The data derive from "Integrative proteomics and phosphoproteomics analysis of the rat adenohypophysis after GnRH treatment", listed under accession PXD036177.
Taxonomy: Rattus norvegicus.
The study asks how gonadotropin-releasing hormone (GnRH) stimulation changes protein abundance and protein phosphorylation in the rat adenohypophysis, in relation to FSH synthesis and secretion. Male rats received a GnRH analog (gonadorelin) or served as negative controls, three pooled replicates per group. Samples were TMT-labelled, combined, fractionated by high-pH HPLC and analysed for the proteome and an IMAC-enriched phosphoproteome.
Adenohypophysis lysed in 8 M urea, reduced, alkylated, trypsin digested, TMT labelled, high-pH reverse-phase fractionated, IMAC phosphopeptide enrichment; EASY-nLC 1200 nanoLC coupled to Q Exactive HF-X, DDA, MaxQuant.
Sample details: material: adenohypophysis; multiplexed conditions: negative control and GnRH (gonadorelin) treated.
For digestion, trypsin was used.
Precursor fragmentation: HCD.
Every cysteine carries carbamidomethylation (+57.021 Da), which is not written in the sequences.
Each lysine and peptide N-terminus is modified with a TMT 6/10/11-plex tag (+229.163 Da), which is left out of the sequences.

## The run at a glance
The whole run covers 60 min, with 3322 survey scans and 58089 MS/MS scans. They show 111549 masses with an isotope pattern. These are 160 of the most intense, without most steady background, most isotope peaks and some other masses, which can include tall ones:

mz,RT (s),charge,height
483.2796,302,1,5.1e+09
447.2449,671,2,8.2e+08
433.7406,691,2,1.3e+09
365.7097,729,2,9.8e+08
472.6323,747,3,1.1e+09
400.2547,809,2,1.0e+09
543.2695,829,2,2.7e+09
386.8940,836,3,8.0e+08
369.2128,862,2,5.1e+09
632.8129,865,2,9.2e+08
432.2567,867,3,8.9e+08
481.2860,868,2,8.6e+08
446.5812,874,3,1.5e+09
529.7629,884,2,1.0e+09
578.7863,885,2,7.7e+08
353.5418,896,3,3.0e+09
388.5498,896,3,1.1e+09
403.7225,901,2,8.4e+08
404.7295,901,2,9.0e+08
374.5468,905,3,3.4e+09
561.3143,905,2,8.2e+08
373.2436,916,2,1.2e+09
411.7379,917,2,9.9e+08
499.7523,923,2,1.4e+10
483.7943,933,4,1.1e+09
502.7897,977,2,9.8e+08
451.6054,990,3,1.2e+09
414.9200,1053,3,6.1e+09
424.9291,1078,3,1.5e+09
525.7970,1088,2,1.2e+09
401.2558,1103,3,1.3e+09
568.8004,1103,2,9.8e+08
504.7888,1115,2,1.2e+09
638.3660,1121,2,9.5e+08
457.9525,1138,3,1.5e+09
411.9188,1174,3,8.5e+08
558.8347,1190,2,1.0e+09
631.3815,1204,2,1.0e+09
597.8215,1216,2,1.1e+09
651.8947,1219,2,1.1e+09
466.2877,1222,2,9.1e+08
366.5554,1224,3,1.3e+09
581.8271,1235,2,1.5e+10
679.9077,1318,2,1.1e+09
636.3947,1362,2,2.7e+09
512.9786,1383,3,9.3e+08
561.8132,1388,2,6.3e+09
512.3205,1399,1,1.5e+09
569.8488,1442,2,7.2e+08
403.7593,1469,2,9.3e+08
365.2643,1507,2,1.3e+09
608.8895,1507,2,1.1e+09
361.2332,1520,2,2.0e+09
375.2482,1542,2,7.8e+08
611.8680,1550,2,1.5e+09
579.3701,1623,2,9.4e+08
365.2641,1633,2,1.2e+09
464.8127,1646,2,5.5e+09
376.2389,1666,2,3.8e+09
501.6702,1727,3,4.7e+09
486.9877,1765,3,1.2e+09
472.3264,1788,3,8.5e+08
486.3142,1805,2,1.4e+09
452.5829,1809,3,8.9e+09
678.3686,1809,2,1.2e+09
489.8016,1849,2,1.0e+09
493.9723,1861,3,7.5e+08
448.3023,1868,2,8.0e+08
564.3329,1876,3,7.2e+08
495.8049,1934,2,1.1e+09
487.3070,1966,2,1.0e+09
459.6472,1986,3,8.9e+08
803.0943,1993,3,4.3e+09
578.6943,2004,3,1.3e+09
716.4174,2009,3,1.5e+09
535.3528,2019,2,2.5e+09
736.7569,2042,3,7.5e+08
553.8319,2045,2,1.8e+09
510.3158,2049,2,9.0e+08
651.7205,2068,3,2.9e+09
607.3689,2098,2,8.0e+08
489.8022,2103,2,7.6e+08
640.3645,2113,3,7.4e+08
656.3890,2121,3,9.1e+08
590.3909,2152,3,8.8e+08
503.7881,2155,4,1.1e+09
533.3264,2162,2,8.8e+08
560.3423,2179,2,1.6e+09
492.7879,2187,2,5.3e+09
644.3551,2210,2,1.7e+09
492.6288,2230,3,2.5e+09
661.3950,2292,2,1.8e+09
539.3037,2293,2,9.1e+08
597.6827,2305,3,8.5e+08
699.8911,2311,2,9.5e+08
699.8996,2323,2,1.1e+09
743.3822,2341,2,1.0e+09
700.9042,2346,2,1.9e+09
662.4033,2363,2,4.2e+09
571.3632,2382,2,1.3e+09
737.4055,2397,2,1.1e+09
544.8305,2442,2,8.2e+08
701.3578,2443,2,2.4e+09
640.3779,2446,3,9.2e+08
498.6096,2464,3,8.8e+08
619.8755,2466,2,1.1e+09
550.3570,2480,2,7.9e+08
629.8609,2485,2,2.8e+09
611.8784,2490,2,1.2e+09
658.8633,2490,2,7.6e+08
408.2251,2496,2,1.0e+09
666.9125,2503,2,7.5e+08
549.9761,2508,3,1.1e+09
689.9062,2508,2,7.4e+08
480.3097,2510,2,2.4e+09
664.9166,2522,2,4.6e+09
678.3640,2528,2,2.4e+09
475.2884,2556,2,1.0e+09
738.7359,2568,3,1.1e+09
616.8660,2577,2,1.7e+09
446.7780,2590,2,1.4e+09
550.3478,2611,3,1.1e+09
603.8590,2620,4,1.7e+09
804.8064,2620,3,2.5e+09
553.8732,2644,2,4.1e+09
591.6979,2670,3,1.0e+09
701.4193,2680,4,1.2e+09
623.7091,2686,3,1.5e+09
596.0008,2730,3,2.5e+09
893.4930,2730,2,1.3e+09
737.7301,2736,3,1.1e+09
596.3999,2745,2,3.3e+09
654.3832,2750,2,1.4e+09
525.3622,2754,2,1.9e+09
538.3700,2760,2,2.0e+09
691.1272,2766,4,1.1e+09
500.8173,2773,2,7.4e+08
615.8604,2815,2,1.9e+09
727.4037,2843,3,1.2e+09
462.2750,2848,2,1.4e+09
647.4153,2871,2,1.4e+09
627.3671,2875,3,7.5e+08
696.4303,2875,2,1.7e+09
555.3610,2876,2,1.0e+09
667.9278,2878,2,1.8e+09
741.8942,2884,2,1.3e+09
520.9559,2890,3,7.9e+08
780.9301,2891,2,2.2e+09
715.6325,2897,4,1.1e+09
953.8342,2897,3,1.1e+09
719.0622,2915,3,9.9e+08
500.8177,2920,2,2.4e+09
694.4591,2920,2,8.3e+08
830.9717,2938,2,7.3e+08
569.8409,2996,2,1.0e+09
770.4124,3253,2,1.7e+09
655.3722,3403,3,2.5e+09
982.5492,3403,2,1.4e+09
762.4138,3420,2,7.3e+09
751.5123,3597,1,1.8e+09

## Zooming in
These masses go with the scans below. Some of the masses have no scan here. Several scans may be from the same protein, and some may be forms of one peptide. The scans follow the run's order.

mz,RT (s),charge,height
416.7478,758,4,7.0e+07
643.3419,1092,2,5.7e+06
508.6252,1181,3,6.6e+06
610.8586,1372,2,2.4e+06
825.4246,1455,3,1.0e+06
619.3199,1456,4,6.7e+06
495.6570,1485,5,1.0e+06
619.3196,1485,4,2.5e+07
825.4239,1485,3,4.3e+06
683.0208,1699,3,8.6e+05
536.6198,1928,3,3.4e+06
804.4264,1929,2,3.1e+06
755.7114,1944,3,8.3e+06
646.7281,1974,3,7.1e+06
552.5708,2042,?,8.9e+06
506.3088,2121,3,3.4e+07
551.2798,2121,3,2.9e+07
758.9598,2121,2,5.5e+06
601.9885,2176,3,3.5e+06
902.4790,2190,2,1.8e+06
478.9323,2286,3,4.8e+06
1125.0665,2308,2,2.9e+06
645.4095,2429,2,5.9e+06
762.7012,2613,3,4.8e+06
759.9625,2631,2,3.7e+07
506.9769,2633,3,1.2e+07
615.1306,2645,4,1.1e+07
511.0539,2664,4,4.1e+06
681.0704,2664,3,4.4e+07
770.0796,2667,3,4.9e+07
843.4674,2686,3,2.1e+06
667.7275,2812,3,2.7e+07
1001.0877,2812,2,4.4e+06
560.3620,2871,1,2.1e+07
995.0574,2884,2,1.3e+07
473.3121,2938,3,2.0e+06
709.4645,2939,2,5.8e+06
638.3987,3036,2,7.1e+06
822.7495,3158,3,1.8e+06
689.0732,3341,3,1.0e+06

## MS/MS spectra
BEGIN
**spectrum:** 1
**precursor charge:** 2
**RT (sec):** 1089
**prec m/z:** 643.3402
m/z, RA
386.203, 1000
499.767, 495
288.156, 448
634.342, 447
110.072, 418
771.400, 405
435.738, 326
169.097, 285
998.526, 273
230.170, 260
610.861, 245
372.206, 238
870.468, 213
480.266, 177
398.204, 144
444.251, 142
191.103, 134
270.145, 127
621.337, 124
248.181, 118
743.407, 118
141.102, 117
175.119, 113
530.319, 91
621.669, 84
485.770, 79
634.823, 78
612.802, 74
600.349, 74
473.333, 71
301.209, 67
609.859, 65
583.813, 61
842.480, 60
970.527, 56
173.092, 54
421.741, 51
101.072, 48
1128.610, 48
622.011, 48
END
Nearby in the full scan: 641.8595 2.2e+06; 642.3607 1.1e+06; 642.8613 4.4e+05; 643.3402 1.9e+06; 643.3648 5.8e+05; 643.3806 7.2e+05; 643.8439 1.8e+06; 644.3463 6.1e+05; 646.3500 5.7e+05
Peak labels:
y2 +AT	191.10
y3 +P	288.16
b2 +SY	480.27
b4 +PG	634.34
b5 +H	771.40
b5++	386.20
b6 +V	870.47
b6++	435.74
b7 +Q	998.53
b7++	499.77
b9++ +PA	583.81
y2-H2O	173.09
y3-H2O	270.15
y4-H2O	398.20
a5	743.41
a7	970.53
precursor-NH3++	634.82
PA-CO internal	141.10
PA internal	169.10
imm. Q	101.07
imm. H	110.07
tag ion	230.17
First choice: SYPGHVQPAT (confidence 99%)

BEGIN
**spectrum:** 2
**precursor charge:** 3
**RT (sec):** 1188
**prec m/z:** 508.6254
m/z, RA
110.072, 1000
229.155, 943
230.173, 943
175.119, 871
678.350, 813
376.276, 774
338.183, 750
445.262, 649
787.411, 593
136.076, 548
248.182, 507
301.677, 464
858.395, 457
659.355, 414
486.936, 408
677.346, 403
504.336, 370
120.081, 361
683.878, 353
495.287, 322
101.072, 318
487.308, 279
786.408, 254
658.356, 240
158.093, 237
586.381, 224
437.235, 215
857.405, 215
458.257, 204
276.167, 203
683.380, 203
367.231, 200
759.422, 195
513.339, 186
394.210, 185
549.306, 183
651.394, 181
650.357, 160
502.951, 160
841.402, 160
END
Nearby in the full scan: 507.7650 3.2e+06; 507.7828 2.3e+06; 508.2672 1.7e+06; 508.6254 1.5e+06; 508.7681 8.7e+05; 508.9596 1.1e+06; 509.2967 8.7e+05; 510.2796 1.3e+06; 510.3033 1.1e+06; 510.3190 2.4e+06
Peak labels:
y1 +K	376.28
y2 +Q	504.34
b3++ +RTD	301.68
b6++ +EAA	437.24
y2-NH3	487.31
precursor-NH3+++	502.95
imm. Q	101.07
imm. F	120.08
tag ion	230.17
First choice: RTDEAAFQK (confidence 98%)

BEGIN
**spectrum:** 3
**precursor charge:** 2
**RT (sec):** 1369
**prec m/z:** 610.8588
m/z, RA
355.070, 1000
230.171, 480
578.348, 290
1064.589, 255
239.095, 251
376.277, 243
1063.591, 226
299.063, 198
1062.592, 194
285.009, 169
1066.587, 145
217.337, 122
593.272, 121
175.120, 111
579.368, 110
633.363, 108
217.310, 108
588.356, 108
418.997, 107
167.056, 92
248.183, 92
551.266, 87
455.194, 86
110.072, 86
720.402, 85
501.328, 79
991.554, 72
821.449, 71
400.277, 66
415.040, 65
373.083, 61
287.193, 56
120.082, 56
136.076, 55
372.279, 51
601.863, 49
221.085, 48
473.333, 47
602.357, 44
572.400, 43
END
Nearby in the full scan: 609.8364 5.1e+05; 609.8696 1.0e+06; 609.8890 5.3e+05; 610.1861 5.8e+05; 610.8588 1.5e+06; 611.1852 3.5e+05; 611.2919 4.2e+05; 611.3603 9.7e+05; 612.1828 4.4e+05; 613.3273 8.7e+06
Peak labels:
y1 +K	376.28
y3 +PC	633.36
y4 +S	720.40
y5 +T	821.45
b1 +G	287.19
b2 +L	400.28
b3 +T	501.33
b4 +S	588.36
a2	372.28
a3	473.33
precursor-H2O++	601.86
precursor-NH3++	602.36
tag ion	230.17
First choice: GLTSPCK (confidence 99%)

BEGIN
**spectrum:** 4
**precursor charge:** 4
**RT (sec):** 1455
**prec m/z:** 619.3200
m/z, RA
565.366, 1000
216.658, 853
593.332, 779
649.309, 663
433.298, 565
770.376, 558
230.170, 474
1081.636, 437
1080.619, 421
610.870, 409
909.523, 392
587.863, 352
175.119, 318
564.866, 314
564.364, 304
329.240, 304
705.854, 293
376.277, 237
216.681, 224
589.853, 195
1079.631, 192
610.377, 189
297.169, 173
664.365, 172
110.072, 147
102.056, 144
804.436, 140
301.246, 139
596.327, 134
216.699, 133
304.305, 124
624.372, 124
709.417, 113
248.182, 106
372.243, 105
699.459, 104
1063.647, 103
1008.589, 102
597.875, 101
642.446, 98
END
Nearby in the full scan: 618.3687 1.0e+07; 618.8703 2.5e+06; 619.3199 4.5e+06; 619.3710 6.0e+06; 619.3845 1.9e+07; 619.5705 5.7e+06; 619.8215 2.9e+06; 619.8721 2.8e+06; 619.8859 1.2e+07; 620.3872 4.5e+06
Peak labels:
y1 +K	376.28
y2 +G	433.30
y3 +C	593.33
y3++	297.17
y4 +A	664.37
b4	624.37
b10++	649.31
b11++ +I	705.85
b12++ +E	770.38
imm. E	102.06
imm. H	110.07
tag ion	230.17
First choice: TGVHHYSGNN[Deamidated]IELGTACGK (confidence 50%); TGVHHYSGN[Deamidated]NIELGTACGK (confidence 35%); none of these (confidence 15%)
Same sequence; the site is what is uncertain.

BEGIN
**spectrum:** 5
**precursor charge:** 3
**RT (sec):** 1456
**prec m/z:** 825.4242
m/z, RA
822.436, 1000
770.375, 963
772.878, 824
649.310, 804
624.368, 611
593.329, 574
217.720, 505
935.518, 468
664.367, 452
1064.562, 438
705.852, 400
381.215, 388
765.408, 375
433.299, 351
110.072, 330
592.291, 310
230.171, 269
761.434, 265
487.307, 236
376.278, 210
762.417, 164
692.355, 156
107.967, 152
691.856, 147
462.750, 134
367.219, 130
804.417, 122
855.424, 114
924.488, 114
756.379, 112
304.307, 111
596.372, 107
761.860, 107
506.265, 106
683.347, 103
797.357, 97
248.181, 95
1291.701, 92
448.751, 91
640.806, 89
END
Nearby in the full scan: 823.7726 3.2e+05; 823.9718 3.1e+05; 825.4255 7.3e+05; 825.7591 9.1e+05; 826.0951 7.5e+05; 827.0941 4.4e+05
Peak labels:
y1 +K	376.28
y2 +G	433.30
y3 +C	593.33
y4 +A	664.37
y5 +T	765.41
y6 +G	822.44
y7 +L	935.52
y8 +E	1064.56
y10 +NI	1291.70
b3 +TGV	487.31
b4 +H	624.37
b5 +H	761.43
b5++	381.22
b6 +Y	924.49
b6++	462.75
b7++ +S	506.27
b9++ +GN[Deamidated]	592.29
b10++ +N	649.31
b11++ +I	705.85
b12++ +E	770.38
b14++ +LG	855.42
y6-H2O	804.42
b10-NH3++	640.81
b12-NH3++	761.86
a4	596.37
imm. H	110.07
tag ion	230.17
First choice: TGVHHYSGN[Deamidated]NIELGTACGK (confidence 95%)

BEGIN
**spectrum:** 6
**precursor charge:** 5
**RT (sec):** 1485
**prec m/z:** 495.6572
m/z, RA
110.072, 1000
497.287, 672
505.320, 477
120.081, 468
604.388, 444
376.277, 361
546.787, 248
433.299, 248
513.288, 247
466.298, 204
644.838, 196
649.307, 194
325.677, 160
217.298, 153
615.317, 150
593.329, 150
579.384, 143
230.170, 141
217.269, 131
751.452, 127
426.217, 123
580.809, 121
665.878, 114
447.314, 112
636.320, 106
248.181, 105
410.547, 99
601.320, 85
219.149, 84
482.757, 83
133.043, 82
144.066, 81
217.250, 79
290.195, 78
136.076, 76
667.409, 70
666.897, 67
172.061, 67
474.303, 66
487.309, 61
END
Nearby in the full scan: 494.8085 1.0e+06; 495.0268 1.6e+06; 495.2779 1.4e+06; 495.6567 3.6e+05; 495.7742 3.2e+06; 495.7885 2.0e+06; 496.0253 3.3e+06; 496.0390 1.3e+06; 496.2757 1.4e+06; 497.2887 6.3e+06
Peak labels:
y1 +K	376.28
y2 +G	433.30
y3 +C	593.33
b3 +TGV	487.31
b10++	649.31
y9-NH3++	580.81
imm. H	110.07
imm. C(cam)	133.04
imm. Y	136.08
tag ion	230.17
First choice: TGVHHYSGNN[Deamidated]IELGTACGK (confidence 35%); TGVHHYSGN[Deamidated]NIELGTACGK (confidence 30%); none of these (confidence 35%)
Same sequence; the site is what is uncertain.

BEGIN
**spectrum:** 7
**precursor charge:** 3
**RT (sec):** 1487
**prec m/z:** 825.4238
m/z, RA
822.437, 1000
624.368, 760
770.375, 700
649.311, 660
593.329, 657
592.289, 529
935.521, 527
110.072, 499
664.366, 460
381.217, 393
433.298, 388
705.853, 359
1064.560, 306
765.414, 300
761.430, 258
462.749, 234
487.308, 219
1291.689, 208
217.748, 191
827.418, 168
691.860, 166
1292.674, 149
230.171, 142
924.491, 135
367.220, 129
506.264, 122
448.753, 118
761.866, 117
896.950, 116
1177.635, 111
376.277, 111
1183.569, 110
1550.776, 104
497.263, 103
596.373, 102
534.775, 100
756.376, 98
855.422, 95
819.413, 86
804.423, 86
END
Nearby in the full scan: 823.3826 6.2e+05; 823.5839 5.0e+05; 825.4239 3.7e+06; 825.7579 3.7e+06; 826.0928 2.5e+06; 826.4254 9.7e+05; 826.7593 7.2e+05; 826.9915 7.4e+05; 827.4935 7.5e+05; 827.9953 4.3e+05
Same precursor as scan 5. Shared peaks include that scan's y2, y3, y4, y5, y6, y7, y8 and y10.
Peak labels:
y1 +K	376.28
y2 +G	433.30
y3 +C	593.33
y4 +A	664.37
y5 +T	765.41
y6 +G	822.44
y7 +L	935.52
y8 +E	1064.56
y10 +NI	1291.69
y13 +SGN[Deamidated]	1550.78
b3 +TGV	487.31
b4 +H	624.37
b5 +H	761.43
b5++	381.22
b6 +Y	924.49
b6++	462.75
b7++ +S	506.26
b8++ +G	534.78
b9 +N[Deamidated]	1183.57
b9++	592.29
b10++ +N	649.31
b11++ +I	705.85
b12++ +E	770.38
b14++ +LG	855.42
y6-H2O	804.42
b7-H2O++	497.26
b12-NH3++	761.87
b15-H2O++	896.95
a4	596.37
precursor-H2O+++	819.41
imm. H	110.07
tag ion	230.17
First choice: TGVHHYSGN[Deamidated]NIELGTACGK (confidence 99%)

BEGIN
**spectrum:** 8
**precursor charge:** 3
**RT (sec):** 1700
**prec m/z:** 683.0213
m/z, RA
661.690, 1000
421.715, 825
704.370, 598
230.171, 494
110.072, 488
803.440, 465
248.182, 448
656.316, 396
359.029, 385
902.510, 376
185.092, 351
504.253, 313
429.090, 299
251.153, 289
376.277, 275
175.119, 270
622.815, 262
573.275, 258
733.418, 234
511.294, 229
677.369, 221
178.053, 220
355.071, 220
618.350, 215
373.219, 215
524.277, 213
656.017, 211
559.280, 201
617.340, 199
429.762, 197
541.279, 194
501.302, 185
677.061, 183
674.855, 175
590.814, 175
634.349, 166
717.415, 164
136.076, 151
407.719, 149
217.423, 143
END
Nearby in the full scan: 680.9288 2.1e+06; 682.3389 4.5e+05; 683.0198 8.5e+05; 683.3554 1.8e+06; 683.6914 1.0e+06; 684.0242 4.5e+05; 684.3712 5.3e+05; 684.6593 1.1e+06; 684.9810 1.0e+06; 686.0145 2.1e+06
Peak labels:
y1 +R	175.12
y5	504.25
y6 +L	617.34
y7 +S	704.37
y8 +V	803.44
y9 +V	902.51
b2 +RD	501.30
b2++	251.15
b5++ +PED	421.72
b8++ +M[Oxidation]GV	573.28
b9++ +V	622.82
precursor-CH4SO+++	661.69
tag ion	230.17
First choice: RDPEDM[Oxidation]GVVVSLGTGNR (confidence 99%)

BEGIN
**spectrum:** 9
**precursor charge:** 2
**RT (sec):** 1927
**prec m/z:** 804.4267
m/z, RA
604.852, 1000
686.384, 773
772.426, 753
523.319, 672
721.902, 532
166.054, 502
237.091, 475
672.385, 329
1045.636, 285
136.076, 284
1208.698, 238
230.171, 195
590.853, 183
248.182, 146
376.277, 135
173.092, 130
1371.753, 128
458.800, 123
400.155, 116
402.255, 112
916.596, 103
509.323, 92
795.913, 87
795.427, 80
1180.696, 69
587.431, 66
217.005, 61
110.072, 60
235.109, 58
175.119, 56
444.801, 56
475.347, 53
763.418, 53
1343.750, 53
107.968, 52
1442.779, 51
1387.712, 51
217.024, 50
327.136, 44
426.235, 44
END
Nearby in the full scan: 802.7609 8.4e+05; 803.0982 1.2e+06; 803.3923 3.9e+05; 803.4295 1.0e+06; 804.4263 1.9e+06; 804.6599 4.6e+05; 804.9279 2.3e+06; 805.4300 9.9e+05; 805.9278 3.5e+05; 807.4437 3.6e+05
Peak labels:
y1 +M[Oxidation]	166.05
y2 +A	237.09
y3 +Y	400.16
b1 +K	587.43
b4 +SEI	916.60
b4++	458.80
b5 +E	1045.64
b5++	523.32
b6 +Y	1208.70
b6++	604.85
b7 +Y	1371.75
b7++	686.38
b8++ +A	721.90
y2-CH4SO	173.09
a6	1180.70
precursor-CH4SO++	772.43
precursor-H2O++	795.43
precursor-NH3++	795.91
YA internal	235.11
YY internal	327.14
imm. Y	136.08
tag ion	230.17
First choice: KSEIEYYAM[Oxidation] (confidence 99%)

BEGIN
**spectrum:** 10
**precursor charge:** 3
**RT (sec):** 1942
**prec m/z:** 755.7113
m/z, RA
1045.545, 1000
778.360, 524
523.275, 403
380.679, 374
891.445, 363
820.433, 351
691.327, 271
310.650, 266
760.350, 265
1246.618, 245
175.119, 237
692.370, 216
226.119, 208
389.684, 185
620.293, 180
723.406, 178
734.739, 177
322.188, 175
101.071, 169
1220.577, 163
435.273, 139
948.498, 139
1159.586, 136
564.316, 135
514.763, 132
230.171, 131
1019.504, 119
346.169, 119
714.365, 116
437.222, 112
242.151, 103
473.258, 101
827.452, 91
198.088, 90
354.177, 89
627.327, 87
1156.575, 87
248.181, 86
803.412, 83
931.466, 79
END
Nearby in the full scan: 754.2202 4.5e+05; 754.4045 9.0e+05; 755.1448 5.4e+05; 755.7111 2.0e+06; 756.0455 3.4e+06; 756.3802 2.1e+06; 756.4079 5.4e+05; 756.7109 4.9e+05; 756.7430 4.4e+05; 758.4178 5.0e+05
Peak labels:
y1 +R	175.12
y2 +F	322.19
y3 +L	435.27
y4 +E	564.32
y5 +Q	692.37
y6 +Q	820.43
y7 +Q	948.50
y8 +P	1045.55
y8++	523.28
y9 +N	1159.59
y10 +S	1246.62
b2 +EN	473.26
b3 +M[Oxidation]	620.29
b4 +A	691.33
b5 +S	778.36
b6 +L	891.45
b7 +Q	1019.50
b9 +SN	1220.58
y6-NH3	803.41
y7-NH3	931.47
y8-NH3++	514.76
b4-CH4SO	627.33
b5-CH4SO	714.37
b5-H2O	760.35
b6-CH4SO	827.45
b9-CH4SO	1156.58
PQ internal	226.12
LQ internal	242.15
PQQ internal	354.18
imm. Q	101.07
tag ion	230.17
First choice: ENM[Oxidation]ASLQSNPQQQELFR (confidence 99%)

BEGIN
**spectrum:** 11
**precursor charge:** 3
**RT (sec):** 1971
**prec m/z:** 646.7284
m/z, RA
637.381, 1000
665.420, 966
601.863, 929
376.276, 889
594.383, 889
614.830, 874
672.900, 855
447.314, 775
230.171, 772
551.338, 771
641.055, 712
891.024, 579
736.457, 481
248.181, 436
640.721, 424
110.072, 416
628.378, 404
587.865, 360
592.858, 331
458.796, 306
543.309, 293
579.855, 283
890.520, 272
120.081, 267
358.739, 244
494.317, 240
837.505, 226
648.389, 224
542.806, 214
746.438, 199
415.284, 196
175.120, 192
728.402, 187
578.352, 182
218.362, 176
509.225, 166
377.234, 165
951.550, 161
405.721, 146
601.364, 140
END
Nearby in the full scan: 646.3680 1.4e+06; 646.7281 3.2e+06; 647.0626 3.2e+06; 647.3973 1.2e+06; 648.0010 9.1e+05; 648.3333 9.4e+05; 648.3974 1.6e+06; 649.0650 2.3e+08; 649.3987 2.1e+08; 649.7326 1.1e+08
Peak labels:
y1 +K	376.28
y2 +A	447.31
y3 +F	594.38
y4 +A	665.42
y5 +A	736.46
y6 +T	837.51
y7 +N	951.55
b2++ +KE	358.74
b3++ +L	415.28
b4++ +S	458.80
b5++ +A	494.32
b6++ +N	551.34
b7++ +T	601.86
b8++ +A	637.38
b9++ +A	672.90
b10++ +F	746.44
y4-NH3	648.39
b7-H2O++	592.86
b8-H2O++	628.38
precursor-H2O+++	640.72
precursor-NH3+++	641.06
imm. F	120.08
tag ion	230.17
First choice: KELSANTAAFAK (confidence 99%)

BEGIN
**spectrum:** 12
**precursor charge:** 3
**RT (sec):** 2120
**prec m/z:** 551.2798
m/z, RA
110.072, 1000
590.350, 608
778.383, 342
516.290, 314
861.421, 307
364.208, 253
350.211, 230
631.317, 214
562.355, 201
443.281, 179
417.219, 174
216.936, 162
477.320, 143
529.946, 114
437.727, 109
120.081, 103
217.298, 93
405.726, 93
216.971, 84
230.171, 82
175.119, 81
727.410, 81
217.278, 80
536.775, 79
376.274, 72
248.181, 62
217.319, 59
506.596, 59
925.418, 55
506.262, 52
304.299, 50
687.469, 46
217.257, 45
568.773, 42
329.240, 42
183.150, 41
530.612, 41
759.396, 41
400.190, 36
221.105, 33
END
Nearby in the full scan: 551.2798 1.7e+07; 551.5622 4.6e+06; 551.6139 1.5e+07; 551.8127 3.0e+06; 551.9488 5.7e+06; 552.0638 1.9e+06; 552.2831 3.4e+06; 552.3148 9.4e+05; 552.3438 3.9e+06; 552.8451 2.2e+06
Peak labels:
y1 +R	175.12
y4 +GGQ	417.22
y5 +V	516.29
y6 +D	631.32
y7 +F	778.38
y8 +M[Oxidation]	925.42
b1 +V	329.24
b2 +N	443.28
b3 +F	590.35
b4 +H	727.41
b4++	364.21
b5++ +M[Oxidation]	437.73
b7++ +FD	568.77
y4-NH3	400.19
y8-CH4SO	861.42
a3	562.36
precursor-CH4SO+++	529.95
imm. H	110.07
imm. F	120.08
tag ion	230.17
First choice: VNFHM[Oxidation]FDVGGQR (confidence 99%)

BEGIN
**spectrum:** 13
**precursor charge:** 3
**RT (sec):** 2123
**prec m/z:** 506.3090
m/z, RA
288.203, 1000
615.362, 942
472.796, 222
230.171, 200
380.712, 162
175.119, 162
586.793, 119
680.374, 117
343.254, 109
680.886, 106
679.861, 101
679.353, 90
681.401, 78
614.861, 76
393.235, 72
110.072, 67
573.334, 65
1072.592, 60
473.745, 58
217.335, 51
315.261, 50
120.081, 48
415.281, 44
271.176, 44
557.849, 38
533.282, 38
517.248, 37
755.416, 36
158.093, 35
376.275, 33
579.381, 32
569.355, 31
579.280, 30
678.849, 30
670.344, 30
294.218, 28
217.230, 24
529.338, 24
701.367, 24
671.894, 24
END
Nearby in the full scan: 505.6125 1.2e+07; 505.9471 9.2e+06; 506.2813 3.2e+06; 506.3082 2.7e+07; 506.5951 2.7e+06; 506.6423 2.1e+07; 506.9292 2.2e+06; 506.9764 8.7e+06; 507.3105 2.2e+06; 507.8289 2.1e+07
Peak labels:
y1 +R	175.12
y2 +L	288.20
y5 +LGD	573.33
b1++ +K	294.22
b3++ +LE	415.28
b4++ +D	472.80
b5++ +L	529.34
b6++ +G	557.85
b7++ +D	615.36
y1-NH3	158.09
y2-NH3	271.18
tag ion	230.17
First choice: KLEDLGDLR (confidence 99%)

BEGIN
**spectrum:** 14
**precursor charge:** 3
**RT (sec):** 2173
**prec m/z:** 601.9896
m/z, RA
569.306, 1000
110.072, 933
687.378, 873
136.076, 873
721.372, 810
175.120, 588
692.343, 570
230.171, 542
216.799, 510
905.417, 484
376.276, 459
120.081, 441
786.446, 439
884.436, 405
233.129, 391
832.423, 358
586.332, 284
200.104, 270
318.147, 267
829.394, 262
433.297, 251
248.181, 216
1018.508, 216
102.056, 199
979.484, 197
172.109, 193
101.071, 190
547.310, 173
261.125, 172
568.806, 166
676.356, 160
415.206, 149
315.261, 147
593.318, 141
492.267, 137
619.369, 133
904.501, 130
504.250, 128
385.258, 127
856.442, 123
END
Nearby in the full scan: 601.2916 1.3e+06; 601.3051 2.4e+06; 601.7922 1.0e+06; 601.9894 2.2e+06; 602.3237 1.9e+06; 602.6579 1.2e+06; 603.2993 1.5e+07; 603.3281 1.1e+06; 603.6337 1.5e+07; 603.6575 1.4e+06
Peak labels:
y1 +R	175.12
y3 +PL	385.26
y5 +SN	586.33
y6 +T	687.38
y7 +V	786.45
b3 +AM[Oxidation]V	547.31
b4 +E	676.36
b7 +N[Deamidated]GG	905.42
b8 +L	1018.51
y5-NH3	569.31
imm. E	102.06
tag ion	230.17
First choice: AM[Oxidation]VEN[Deamidated]GGLVTSNPLR (confidence 95%)

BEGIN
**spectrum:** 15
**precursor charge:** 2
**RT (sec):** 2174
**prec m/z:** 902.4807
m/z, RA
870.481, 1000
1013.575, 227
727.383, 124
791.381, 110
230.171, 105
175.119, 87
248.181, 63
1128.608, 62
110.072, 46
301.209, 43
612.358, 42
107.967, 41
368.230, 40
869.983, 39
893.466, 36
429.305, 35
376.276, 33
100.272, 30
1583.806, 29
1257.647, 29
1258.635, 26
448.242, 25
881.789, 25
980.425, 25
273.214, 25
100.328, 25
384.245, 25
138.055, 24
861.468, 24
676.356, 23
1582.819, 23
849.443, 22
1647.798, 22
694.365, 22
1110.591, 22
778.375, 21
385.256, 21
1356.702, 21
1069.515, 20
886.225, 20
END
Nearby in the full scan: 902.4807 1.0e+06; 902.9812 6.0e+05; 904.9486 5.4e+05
The same neutral mass as scan 14, at another charge and at about the same time. Recurring here: scan 14's b4, y1 and y3.
Peak labels:
y1 +R	175.12
y3 +PL	385.26
y10	1013.58
y11 +N[Deamidated]	1128.61
y12 +E	1257.65
y13 +V	1356.70
b1 +A	301.21
b2 +M[Oxidation]	448.24
b4 +VE	676.36
b5 +N[Deamidated]	791.38
y3-NH3	368.23
y11-H2O	1110.59
b2-CH4SO	384.25
b4-CH4SO	612.36
b5-CH4SO	727.38
a1	273.21
precursor-CH4SO++	870.48
precursor-H2O++	893.47
tag ion	230.17
First choice: AM[Oxidation]VEN[Deamidated]GGLVTSNPLR (confidence 99%)

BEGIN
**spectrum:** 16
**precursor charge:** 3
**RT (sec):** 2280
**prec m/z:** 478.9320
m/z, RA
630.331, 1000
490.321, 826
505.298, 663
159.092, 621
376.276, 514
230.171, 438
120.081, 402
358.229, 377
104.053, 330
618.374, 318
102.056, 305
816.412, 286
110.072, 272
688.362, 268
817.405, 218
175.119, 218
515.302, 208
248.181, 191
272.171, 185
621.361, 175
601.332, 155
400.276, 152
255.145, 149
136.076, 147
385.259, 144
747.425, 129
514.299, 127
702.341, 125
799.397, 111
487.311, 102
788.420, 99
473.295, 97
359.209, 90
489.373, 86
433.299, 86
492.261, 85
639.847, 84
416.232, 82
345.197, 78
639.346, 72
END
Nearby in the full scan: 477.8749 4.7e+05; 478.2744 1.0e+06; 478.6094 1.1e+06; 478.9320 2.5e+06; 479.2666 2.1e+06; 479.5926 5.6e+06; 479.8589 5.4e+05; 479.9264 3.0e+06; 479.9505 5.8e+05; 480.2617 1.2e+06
Peak labels:
y1 +R	175.12
y2 +P	272.17
y3 +L	385.26
y4 +E	514.30
y5 +S	601.33
y6 +S	688.36
y7 +E	817.41
b1 +Q	358.23
b2 +F	505.30
b4 +LE	747.43
y2-NH3	255.15
y7-H2O	799.40
imm. E	102.06
imm. F	120.08
tag ion	230.17
First choice: QFLESSELPR (confidence 99%)

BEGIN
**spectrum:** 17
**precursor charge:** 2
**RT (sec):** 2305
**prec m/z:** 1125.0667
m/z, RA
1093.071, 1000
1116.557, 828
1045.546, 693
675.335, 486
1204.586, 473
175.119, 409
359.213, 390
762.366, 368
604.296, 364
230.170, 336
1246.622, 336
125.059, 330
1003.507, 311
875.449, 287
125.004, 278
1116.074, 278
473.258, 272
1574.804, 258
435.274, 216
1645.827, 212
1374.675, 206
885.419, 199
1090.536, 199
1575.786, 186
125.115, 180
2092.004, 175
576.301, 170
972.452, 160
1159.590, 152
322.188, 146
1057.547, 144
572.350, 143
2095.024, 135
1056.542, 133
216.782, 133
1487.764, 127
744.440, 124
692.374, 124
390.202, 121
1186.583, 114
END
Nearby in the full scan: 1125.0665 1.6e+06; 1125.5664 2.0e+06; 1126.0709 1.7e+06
Compared with scan 10, this peptide measures about 15.99 Da lighter. Shared peaks include scan 10's b2, y1, y2, y3, y5, y8, y9 and y10. Moved by the same mass: that scan's b3 to 604.30, b4 to 675.34, b5 to 762.37, b6 to 875.45, b7 to 1003.51.
Peak labels:
y1 +R	175.12
y2 +F	322.19
y3 +L	435.27
y5 +QE	692.37
y8 +PQQ	1045.55
y9 +N	1159.59
y10 +S	1246.62
y11 +Q	1374.68
y12 +L	1487.76
y13 +S	1574.80
y14 +A	1645.83
b1 +E	359.21
b2 +N	473.26
b3 +M	604.30
b4 +A	675.34
b5 +S	762.37
b6 +L	875.45
b7 +Q	1003.51
b8 +S	1090.54
b9 +N	1204.59
b9-H2O	1186.58
a3	576.30
precursor-NH3++	1116.56
ELF internal	390.20
tag ion	230.17
First choice: ENMASLQSNPQQQELFR (confidence 99%)

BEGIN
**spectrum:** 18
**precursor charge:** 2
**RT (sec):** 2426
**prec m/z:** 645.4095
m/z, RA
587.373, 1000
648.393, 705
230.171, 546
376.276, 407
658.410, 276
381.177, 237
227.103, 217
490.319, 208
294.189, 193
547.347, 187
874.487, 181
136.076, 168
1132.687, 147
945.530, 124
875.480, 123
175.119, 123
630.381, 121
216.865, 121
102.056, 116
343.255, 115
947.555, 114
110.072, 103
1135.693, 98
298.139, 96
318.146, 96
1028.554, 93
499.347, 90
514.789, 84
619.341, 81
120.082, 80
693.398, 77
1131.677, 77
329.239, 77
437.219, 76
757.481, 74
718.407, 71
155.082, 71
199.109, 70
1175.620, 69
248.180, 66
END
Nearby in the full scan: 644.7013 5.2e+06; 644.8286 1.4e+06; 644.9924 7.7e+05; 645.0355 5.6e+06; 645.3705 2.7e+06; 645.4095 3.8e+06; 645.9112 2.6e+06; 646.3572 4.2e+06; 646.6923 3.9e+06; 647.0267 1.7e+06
Peak labels:
y1 +K	376.28
y6	947.56
b1 +L	343.26
imm. E	102.06
tag ion	230.17
First choice: LTVEELK (confidence 90%)
Further peaks fit a co-eluting peptide: VFATPEATEVAPNK/3 at m/z 644.70, with y2 490.32, b3 547.35, y3 587.37, b4 648.39, y4 658.41, y5 757.48, b6 874.49, b7 945.53, b9 1175.62

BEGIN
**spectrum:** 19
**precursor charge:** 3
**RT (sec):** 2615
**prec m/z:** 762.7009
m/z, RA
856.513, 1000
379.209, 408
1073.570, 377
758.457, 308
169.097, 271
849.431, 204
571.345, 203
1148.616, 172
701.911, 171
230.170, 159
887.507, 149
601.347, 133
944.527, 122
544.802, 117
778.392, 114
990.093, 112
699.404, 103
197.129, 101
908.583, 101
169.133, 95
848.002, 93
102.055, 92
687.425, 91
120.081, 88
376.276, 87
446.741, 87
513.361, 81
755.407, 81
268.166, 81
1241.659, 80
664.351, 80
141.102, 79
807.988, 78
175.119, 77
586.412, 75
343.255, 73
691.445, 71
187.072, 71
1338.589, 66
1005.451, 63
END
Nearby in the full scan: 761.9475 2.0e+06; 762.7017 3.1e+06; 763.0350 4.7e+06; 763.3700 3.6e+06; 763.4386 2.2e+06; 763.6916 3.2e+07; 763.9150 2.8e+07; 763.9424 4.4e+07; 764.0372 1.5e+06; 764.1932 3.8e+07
Peak labels:
y1 +R	175.12
y8	1005.45
y11 +AFD	1338.59
b4	664.35
b5 +N	778.39
b6 +A	849.43
imm. E	102.06
imm. F	120.08
tag ion	230.17
First choice: AFTDNAVAFDTGFCHVER (confidence 90%)

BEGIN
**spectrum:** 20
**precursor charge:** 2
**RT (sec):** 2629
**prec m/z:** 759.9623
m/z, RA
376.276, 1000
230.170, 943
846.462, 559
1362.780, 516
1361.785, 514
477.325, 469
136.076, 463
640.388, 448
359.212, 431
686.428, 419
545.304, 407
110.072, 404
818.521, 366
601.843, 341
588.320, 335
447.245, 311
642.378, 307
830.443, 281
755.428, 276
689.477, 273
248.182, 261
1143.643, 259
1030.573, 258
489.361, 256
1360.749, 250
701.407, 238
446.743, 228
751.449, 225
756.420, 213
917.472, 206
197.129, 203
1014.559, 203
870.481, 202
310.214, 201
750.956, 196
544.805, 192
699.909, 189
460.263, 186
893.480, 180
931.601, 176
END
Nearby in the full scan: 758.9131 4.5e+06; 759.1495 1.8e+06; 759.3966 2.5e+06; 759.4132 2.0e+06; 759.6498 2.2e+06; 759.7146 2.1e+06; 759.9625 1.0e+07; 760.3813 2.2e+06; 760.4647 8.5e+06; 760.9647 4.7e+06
Peak labels:
y1 +K	376.28
y2 +I	489.36
y4 +SL	689.48
y5 +E	818.52
y6 +I	931.60
b1 +E	359.21
b2 +T	460.26
b3 +Q	588.32
b4 +I	701.41
b5 +E	830.44
b6 +S	917.47
b7 +L	1030.57
b8 +I	1143.64
precursor-H2O++	750.96
precursor-NH3++	751.45
tag ion	230.17
First choice: ETQIESLIK (confidence 99%)
Further peaks fit a co-eluting peptide: LLTECPAM[Oxidation]MDTEYTK/3 at m/z 759.71, with y2 477.33, y3 640.39, b4 686.43, b5 846.46, y5 870.48

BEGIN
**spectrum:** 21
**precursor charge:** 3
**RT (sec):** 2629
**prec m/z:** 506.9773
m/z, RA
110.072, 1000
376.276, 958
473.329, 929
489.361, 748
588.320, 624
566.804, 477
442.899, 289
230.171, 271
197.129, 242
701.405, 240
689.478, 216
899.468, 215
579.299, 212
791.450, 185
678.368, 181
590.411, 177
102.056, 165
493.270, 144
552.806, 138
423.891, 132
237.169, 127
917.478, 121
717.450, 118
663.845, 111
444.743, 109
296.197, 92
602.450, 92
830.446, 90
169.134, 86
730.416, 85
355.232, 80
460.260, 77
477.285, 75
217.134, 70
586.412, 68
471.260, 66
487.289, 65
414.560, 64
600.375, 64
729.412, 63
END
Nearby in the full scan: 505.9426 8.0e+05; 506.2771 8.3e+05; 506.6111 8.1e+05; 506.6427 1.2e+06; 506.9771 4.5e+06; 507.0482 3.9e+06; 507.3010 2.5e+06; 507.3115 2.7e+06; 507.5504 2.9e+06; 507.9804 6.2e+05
Same neutral mass as scan 20, at another charge and at about the same time. The peaks in common include scan 20's b2, b3, b4, b5, b6, y1, y2 and y4.
Peak labels:
y1 +K	376.28
y2 +I	489.36
y3 +L	602.45
y4 +S	689.48
b2 +ET	460.26
b3 +Q	588.32
b4 +I	701.41
b5 +E	830.45
b6 +S	917.48
b6-H2O	899.47
imm. E	102.06
tag ion	230.17
First choice: ETQIESLIK (confidence 99%)

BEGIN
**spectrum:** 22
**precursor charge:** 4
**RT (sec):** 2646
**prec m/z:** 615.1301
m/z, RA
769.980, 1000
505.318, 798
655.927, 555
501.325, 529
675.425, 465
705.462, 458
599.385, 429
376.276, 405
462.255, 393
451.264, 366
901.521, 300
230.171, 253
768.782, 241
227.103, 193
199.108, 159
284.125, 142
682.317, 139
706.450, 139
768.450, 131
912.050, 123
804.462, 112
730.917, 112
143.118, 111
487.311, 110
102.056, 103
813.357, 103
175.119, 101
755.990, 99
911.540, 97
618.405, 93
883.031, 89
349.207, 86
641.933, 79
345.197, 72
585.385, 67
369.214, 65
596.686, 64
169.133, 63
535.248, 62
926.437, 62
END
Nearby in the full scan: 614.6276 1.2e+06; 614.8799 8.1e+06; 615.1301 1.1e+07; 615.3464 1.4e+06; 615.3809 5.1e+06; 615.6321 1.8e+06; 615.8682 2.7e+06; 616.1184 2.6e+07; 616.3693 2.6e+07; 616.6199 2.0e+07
Peak labels:
y1 +K	376.28
y2 +E	505.32
y3 +I	618.41
y4 +G	675.43
y5 +E	804.46
y6 +P	901.52
y6++	451.26
b1 +D	345.20
b5++	501.33
y2-H2O	487.31
b7-H2O++	599.39
b8-H2O++	655.93
b9-H2O++	705.46
b10-H2O++	769.98
b12-H2O++	883.03
b13-H2O++	911.54
EP-CO internal	199.11
EP internal	227.10
PEG internal	284.13
imm. E	102.06
tag ion	230.17
b13-H2O++ iso1	912.05
First choice: DTVVKTLLVEPEGIEK (confidence 90%)

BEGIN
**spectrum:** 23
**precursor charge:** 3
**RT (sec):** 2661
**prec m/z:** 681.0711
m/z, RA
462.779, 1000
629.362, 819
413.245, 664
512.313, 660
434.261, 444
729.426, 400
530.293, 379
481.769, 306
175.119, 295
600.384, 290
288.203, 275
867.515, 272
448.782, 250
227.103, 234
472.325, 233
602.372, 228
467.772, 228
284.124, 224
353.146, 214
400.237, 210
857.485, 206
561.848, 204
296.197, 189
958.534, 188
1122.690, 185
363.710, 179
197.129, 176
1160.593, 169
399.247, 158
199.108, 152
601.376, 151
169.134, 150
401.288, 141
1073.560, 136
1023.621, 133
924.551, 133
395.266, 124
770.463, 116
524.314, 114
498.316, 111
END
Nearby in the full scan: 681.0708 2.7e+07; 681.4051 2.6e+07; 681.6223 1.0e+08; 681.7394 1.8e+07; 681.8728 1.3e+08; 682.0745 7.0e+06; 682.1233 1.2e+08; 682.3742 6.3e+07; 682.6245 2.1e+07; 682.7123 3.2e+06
Peak labels:
y3 +PEK	602.37
y5 +PA	770.46
y6 +P	867.52
y6++	434.26
b5++	400.24
b6++ +Y	481.77
First choice: YLHVGYIVPPAPEK (confidence 85%); none of these (confidence 15%)
Further peaks fit a co-eluting peptide: YHVPVVVVPEGSASDTQEQAILR/4 at m/z 681.62, with y1 175.12, y2 288.20, y3 401.29, y4 472.33, b2 530.29, y5 600.38, b3 629.36, y6 729.43, y7 857.49, b6 924.55, y8 958.53, b7 1023.62, y9 1073.56, b8 1122.69, y10 1160.59

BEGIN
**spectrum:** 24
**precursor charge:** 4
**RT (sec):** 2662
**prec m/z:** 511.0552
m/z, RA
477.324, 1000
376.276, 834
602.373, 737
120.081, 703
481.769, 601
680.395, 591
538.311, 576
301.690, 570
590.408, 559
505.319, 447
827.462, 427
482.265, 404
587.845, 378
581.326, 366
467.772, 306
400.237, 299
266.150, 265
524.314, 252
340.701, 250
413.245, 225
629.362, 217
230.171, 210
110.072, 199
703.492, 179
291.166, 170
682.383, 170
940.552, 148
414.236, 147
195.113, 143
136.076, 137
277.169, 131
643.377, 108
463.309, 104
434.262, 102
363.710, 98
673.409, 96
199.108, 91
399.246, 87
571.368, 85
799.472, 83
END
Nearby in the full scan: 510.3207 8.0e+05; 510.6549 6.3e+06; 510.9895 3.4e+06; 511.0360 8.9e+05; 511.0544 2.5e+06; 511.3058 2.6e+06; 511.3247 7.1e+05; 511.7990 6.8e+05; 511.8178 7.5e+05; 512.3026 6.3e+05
The same neutral mass as scan 23, at another charge and at about the same time. Shared peaks include scan 23's b5++, b6++, y3 and y6++.
Peak labels:
y1 +K	376.28
y2 +E	505.32
y3 +P	602.37
y3++	301.69
y4 +A	673.41
y6++ +PP	434.26
b3 +YLH	643.38
b5 +VG	799.47
b5++	400.24
b6++ +Y	481.77
b7++ +I	538.31
b8++ +V	587.85
PP internal	195.11
PPA internal	266.15
imm. H	110.07
imm. Y	136.08
tag ion	230.17
First choice: YLHVGYIVPPAPEK (confidence 99%)
Further peaks fit a co-eluting peptide: HDVVFLITK/3 at m/z 510.65, with y2 477.32, b3 581.33, y3 590.41, b4 680.40, y4 703.49, b5 827.46, b6 940.55

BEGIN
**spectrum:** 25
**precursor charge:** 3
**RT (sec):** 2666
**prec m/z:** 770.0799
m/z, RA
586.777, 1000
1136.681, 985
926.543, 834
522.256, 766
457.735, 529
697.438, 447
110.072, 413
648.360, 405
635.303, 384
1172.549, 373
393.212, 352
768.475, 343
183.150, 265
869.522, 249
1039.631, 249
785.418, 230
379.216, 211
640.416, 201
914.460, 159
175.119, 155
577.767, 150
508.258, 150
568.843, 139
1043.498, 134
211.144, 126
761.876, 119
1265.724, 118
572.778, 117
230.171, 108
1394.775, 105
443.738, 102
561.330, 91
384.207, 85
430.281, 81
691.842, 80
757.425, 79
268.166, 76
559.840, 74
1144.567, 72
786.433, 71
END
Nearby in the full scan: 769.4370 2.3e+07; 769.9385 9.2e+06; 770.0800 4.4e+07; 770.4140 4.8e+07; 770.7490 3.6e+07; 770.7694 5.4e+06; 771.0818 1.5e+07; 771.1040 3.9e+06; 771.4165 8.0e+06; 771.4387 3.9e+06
Peak labels:
y1 +R	175.12
y6	640.42
y7 +G	697.44
y8 +A	768.48
y9 +T	869.52
y10 +G	926.54
y11 +L	1039.63
y12 +P	1136.68
y12++	568.84
y13 +E	1265.72
y14 +E	1394.78
b3 +ISM	561.33
b4 +S	648.36
b5 +H	785.42
b5++	393.21
b6 +E	914.46
b6++	457.74
b7 +E	1043.50
b7++	522.26
b8 +E	1172.55
b8++	586.78
b9++ +P	635.30
b10++ +L	691.84
y12-H2O++	559.84
b5-H2O++	384.21
b8-H2O++	577.77
b12-H2O++	761.88
a5	757.43
PL-CO internal	183.15
PL internal	211.14
PLG internal	268.17
imm. H	110.07
tag ion	230.17
First choice: ISMSHEEEPLGTAGPLALAR (confidence 99%)

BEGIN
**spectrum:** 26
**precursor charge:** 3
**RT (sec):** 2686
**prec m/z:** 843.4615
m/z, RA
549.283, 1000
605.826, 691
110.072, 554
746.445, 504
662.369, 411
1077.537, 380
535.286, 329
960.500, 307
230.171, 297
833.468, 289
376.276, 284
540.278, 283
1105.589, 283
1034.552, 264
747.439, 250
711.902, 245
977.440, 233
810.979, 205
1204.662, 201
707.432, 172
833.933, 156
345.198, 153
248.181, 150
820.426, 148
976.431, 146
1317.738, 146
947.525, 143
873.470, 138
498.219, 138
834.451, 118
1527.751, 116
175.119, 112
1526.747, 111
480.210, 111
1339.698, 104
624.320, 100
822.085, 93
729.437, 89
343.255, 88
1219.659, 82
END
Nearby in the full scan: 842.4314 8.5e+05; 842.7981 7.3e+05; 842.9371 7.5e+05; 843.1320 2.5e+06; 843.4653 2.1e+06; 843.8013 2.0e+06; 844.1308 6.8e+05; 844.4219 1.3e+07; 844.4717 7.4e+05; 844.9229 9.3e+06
Peak labels:
y1 +K	376.28
y4 +PCL	746.45
y6 +NS	947.53
y7 +S	1034.55
y8 +A	1105.59
y9 +V	1204.66
y10 +I	1317.74
b6	873.47
b7 +S	960.50
b8++ +H	549.28
b9++ +I	605.83
b10++ +I	662.37
b11++ +V	711.90
b8-H2O++	540.28
imm. H	110.07
tag ion	230.17
First choice: FLGPNDSHIIVASNSPCLK at M+1 (confidence 90%)

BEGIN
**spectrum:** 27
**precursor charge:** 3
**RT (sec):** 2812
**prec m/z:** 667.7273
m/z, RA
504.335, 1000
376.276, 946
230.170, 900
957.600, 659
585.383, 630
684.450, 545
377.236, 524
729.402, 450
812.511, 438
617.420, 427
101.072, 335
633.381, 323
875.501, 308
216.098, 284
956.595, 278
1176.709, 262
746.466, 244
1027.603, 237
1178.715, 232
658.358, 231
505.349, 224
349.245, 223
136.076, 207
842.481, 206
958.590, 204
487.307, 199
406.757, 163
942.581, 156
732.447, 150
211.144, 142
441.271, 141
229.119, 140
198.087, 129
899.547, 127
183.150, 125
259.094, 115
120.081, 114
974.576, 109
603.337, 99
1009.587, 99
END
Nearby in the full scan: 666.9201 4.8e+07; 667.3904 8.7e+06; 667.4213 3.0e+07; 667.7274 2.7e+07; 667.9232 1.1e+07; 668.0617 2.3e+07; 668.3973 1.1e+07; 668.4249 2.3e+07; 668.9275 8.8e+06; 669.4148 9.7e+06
Peak labels:
y1 +K	376.28
y2 +Q	504.34
y3 +L	617.42
y4 +E	746.47
y5 +E	875.50
y6 +V	974.58
b3 +LLE	585.38
b4 +V	684.45
b5 +Q	812.51
b6 +S	899.55
b7 +Q	1027.60
y2-NH3	487.31
b7-H2O	1009.59
QS-H2O internal	198.09
QS internal	216.10
EV internal	229.12
EE internal	259.09
imm. Q	101.07
tag ion	230.17
First choice: LLEVQSQVEELQK (confidence 99%)

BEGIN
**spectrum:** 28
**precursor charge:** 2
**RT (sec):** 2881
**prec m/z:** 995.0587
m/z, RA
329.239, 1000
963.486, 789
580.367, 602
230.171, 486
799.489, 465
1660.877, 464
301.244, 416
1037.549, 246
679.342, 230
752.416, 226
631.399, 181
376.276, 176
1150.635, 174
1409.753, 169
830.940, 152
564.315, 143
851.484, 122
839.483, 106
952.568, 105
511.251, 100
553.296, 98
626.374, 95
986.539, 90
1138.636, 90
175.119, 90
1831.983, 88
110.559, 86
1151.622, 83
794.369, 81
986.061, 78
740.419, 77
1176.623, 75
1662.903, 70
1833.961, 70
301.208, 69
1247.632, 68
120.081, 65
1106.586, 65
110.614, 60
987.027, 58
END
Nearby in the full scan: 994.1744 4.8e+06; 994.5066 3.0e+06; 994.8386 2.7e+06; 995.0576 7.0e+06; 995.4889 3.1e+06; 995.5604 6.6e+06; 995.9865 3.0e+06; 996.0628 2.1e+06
Peak labels:
y1 +K	376.28
y3 +GF	580.37
y5 +GD	752.42
y6 +V	851.48
y8 +GE	1037.55
y9 +L	1150.64
y14	1660.88
y14++	830.94
b1 +V	329.24
b4 +PAE	626.37
b5 +N	740.42
b6 +V	839.48
b7 +L	952.57
b9 +GE	1138.64
b12 +VGD	1409.75
a1	301.24
precursor-H2O++	986.06
precursor-NH3++	986.54
PAENV internal	511.25
imm. F	120.08
tag ion	230.17
First choice: VPAENVLGEVGDGFK (confidence 99%)

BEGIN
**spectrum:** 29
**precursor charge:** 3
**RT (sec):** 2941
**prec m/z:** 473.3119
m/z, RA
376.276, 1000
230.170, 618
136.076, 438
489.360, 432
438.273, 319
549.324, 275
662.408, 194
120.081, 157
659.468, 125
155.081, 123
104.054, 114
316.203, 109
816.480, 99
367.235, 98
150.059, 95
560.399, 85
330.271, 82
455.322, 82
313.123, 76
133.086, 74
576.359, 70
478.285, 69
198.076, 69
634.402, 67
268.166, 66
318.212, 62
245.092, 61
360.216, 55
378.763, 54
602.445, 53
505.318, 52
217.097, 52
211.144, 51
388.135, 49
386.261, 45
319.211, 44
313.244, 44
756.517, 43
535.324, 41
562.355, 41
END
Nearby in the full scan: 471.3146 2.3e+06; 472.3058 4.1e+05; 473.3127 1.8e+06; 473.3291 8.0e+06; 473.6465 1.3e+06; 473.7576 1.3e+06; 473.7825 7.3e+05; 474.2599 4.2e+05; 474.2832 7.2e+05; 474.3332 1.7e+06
Peak labels:
y1 +K	376.28
y2 +I	489.36
y3 +I	602.45
y4 +G	659.47
y5 +P	756.52
y5++	378.76
b2 +TF	478.29
b3 +A	549.32
b4 +L	662.41
b6 +PG	816.48
PG internal	155.08
LP internal	211.14
LPG internal	268.17
imm. F	120.08
tag ion	230.17
First choice: TFALPGIIK (confidence 99%)

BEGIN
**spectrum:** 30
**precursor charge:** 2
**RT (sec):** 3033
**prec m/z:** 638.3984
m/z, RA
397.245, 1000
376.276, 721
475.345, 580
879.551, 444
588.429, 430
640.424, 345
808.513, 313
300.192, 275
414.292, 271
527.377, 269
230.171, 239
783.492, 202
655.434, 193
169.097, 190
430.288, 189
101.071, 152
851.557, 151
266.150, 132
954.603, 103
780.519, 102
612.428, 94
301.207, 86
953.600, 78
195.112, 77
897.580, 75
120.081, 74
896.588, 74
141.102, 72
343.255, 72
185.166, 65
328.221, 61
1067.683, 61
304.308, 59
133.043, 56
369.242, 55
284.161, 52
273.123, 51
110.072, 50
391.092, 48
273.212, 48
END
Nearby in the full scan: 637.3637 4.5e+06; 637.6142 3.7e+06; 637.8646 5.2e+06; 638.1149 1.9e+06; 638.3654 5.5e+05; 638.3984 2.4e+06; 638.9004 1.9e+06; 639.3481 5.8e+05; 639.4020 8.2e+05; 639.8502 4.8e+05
Peak labels:
y3 +PAL	300.19
y4 +P	397.25
b1 +L	343.26
b2 +S	430.29
b4 +PL	640.42
b6 +PA	808.51
b7 +A	879.55
a4	612.43
a6	780.52
a7	851.56
APP internal	266.15
tag ion	230.17
First choice: LSPLPAAPPAL (confidence 99%)
Further peaks fit a co-eluting peptide: AILQQLGLNSTCDDSILVK/4 at m/z 637.36, with y1 376.28, b2 414.29, y2 475.35, b3 527.38, y3 588.43, b4 655.43, b5 783.49, b7 953.60

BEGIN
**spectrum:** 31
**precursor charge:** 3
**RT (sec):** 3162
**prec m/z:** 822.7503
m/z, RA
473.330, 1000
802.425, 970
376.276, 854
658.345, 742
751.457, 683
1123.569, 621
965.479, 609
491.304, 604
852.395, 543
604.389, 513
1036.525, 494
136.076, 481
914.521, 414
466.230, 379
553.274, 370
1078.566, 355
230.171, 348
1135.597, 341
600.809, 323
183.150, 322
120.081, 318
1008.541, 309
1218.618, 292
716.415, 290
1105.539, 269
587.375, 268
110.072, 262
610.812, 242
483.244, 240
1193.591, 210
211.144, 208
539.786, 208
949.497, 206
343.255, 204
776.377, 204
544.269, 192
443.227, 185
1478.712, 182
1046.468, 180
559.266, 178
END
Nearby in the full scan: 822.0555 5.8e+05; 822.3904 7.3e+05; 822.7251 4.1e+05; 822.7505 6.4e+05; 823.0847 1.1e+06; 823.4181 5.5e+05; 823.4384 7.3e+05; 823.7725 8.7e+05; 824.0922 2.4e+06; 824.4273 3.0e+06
Peak labels:
y1 +K	376.28
y2 +D	491.30
y3 +L	604.39
y4 +F	751.46
y5 +Y	914.52
b5	852.40
b6 +L	965.48
b7 +I	1078.57
b8 +D	1193.59
imm. F	120.08
imm. Y	136.08
tag ion	230.17
First choice: SN[Deamidated]EYQLIDCAQYFLDK (confidence 80%); SNEYQ[Deamidated]LIDCAQYFLDK (confidence 15%)
Same sequence; the site is what is uncertain.

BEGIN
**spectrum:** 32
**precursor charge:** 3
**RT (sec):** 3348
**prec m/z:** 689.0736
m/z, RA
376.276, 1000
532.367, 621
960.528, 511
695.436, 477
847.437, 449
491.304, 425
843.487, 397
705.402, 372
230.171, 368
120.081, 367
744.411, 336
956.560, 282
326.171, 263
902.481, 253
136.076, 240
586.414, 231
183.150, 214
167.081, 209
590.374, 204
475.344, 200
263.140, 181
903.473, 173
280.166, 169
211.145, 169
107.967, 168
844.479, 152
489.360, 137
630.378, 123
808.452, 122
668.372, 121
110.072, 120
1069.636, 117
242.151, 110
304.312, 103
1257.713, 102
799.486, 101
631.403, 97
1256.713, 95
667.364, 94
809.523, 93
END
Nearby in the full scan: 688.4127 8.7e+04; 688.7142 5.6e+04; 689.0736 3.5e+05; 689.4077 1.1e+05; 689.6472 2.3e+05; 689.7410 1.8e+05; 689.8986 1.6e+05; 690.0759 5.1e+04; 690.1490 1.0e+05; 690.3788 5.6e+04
Peak labels:
y1 +K	376.28
y2 +V	475.34
y3 +G	532.37
y4 +Y	695.44
b5	847.44
b6 +L	960.53
DLP internal	326.17
imm. Y	136.08
tag ion	230.17
First choice: YPLEDLPSLLYGVK (confidence 95%)

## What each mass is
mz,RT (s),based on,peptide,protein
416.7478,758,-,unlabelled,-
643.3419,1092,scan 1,SYPGHVQPAT,Hook3
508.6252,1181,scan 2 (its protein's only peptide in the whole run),RTDEAAFQK,S100a4 (rests on one peptide)
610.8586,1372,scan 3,GLTSPCK,Ang2
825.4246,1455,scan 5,TGVHHYSGN[Deamidated]NIELGTACGK,Rpl30
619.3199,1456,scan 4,TGVHHYSGNN[Deamidated]IELGTACGK (site uncertain),Rpl30
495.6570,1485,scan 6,TGVHHYSGNN[Deamidated]IELGTACGK (only a guess),"Rpl30, if the peptide is right"
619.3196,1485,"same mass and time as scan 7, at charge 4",TGVHHYSGN[Deamidated]NIELGTACGK,Rpl30
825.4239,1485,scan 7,TGVHHYSGN[Deamidated]NIELGTACGK,Rpl30
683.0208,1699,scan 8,RDPEDM[Oxidation]GVVVSLGTGNR,Adar
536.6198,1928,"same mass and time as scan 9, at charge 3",KSEIEYYAM[Oxidation],Rpl30
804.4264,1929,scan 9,KSEIEYYAM[Oxidation],Rpl30
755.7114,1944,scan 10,ENM[Oxidation]ASLQSNPQQQELFR,Acadvl
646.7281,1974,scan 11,KELSANTAAFAK,Snx2
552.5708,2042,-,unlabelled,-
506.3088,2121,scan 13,KLEDLGDLR,Hook3
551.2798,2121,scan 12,VNFHM[Oxidation]FDVGGQR,Gnas (or a close relative)
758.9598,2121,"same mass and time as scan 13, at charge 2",KLEDLGDLR,Hook3
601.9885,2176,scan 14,AM[Oxidation]VEN[Deamidated]GGLVTSNPLR,Acadvl
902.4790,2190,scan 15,AM[Oxidation]VEN[Deamidated]GGLVTSNPLR,Acadvl
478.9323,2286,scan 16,QFLESSELPR,Snx2
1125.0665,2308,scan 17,ENMASLQSNPQQQELFR,Acadvl
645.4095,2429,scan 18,LTVEELK,Kdm5a
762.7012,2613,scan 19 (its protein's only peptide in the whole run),AFTDNAVAFDTGFCHVER,Ercc4 (rests on one peptide)
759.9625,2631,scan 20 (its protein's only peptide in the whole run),ETQIESLIK,Mia2 (rests on one peptide)
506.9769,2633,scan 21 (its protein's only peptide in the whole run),ETQIESLIK,Mia2 (rests on one peptide)
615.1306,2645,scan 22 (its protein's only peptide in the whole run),DTVVKTLLVEPEGIEK,A2ml1 (rests on one peptide)
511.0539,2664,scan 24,YLHVGYIVPPAPEK,Snx2
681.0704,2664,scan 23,YLHVGYIVPPAPEK,Snx2
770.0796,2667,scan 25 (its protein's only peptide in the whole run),ISMSHEEEPLGTAGPLALAR,Gmppb (rests on one peptide)
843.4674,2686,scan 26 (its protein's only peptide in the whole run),FLGPNDSHIIVASNSPCLK at M+1,Tbl3 (rests on one peptide)
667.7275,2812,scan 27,LLEVQSQVEELQK,Hook3
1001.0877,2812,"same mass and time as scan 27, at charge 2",LLEVQSQVEELQK,Hook3
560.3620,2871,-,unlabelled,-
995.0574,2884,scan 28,VPAENVLGEVGDGFK,Acadvl
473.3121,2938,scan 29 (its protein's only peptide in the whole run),TFALPGIIK,Fcho2 (rests on one peptide)
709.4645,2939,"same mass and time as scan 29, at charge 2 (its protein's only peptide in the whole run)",TFALPGIIK,Fcho2 (rests on one peptide)
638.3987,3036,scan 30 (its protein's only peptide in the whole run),LSPLPAAPPAL,Tbl3 (rests on one peptide)
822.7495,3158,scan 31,SN[Deamidated]EYQLIDCAQYFLDK (site uncertain),Gnas
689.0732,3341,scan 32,YPLEDLPSLLYGVK,Kdm5a

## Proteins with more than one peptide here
- Scans 1, 13 and 27: 3 peptides of Protein Hook homolog 3 (Hook3, A0A8I5ZWS4). These scans cover residues 326-334, 517-529 and 707-716 of its 725 residues.
- Scans 4, 5, 7 and 9: 2 peptides of Large ribosomal subunit protein eL30 (Rpl30, P62890). These scans cover residues 57-65 and 69-87 of its 115 residues. Scan 6 may belong here too.
- Scans 10, 14, 15, 17 and 28: 3 peptides of Very long-chain specific acyl-CoA dehydrogenase, mitochondrial (Acadvl, P45953). These scans cover residues 317-331, 616-632 and 640-654 of its 655 residues.
- Scans 11, 16, 23 and 24: 3 peptides of Sorting nexin-2 (Snx2, F7ENB2). These scans cover residues 198-211, 260-269 and 335-346 of its 523 residues.
- Scans 12 and 31: 2 peptides of Guanine nucleotide-binding protein G(s) subunit alpha isoforms XLas (Gnas, Q63803). These scans cover residues 916-931 and 967-978 of its 1144 residues. 1 of the peptides could also come from a close relative.
- Scans 18 and 32: 2 peptides of [histone H3]-trimethyl-L-lysine(4) demethylase (Kdm5a, A0A096MJZ8). These scans cover residues 720-733 and 821-827 of its 1690 residues.
- Scans 26 and 30: 2 peptides of Transducin beta-like protein 3 (Tbl3, Q5U2W5). These scans cover residues 342-360 and 790-800 of its 800 residues.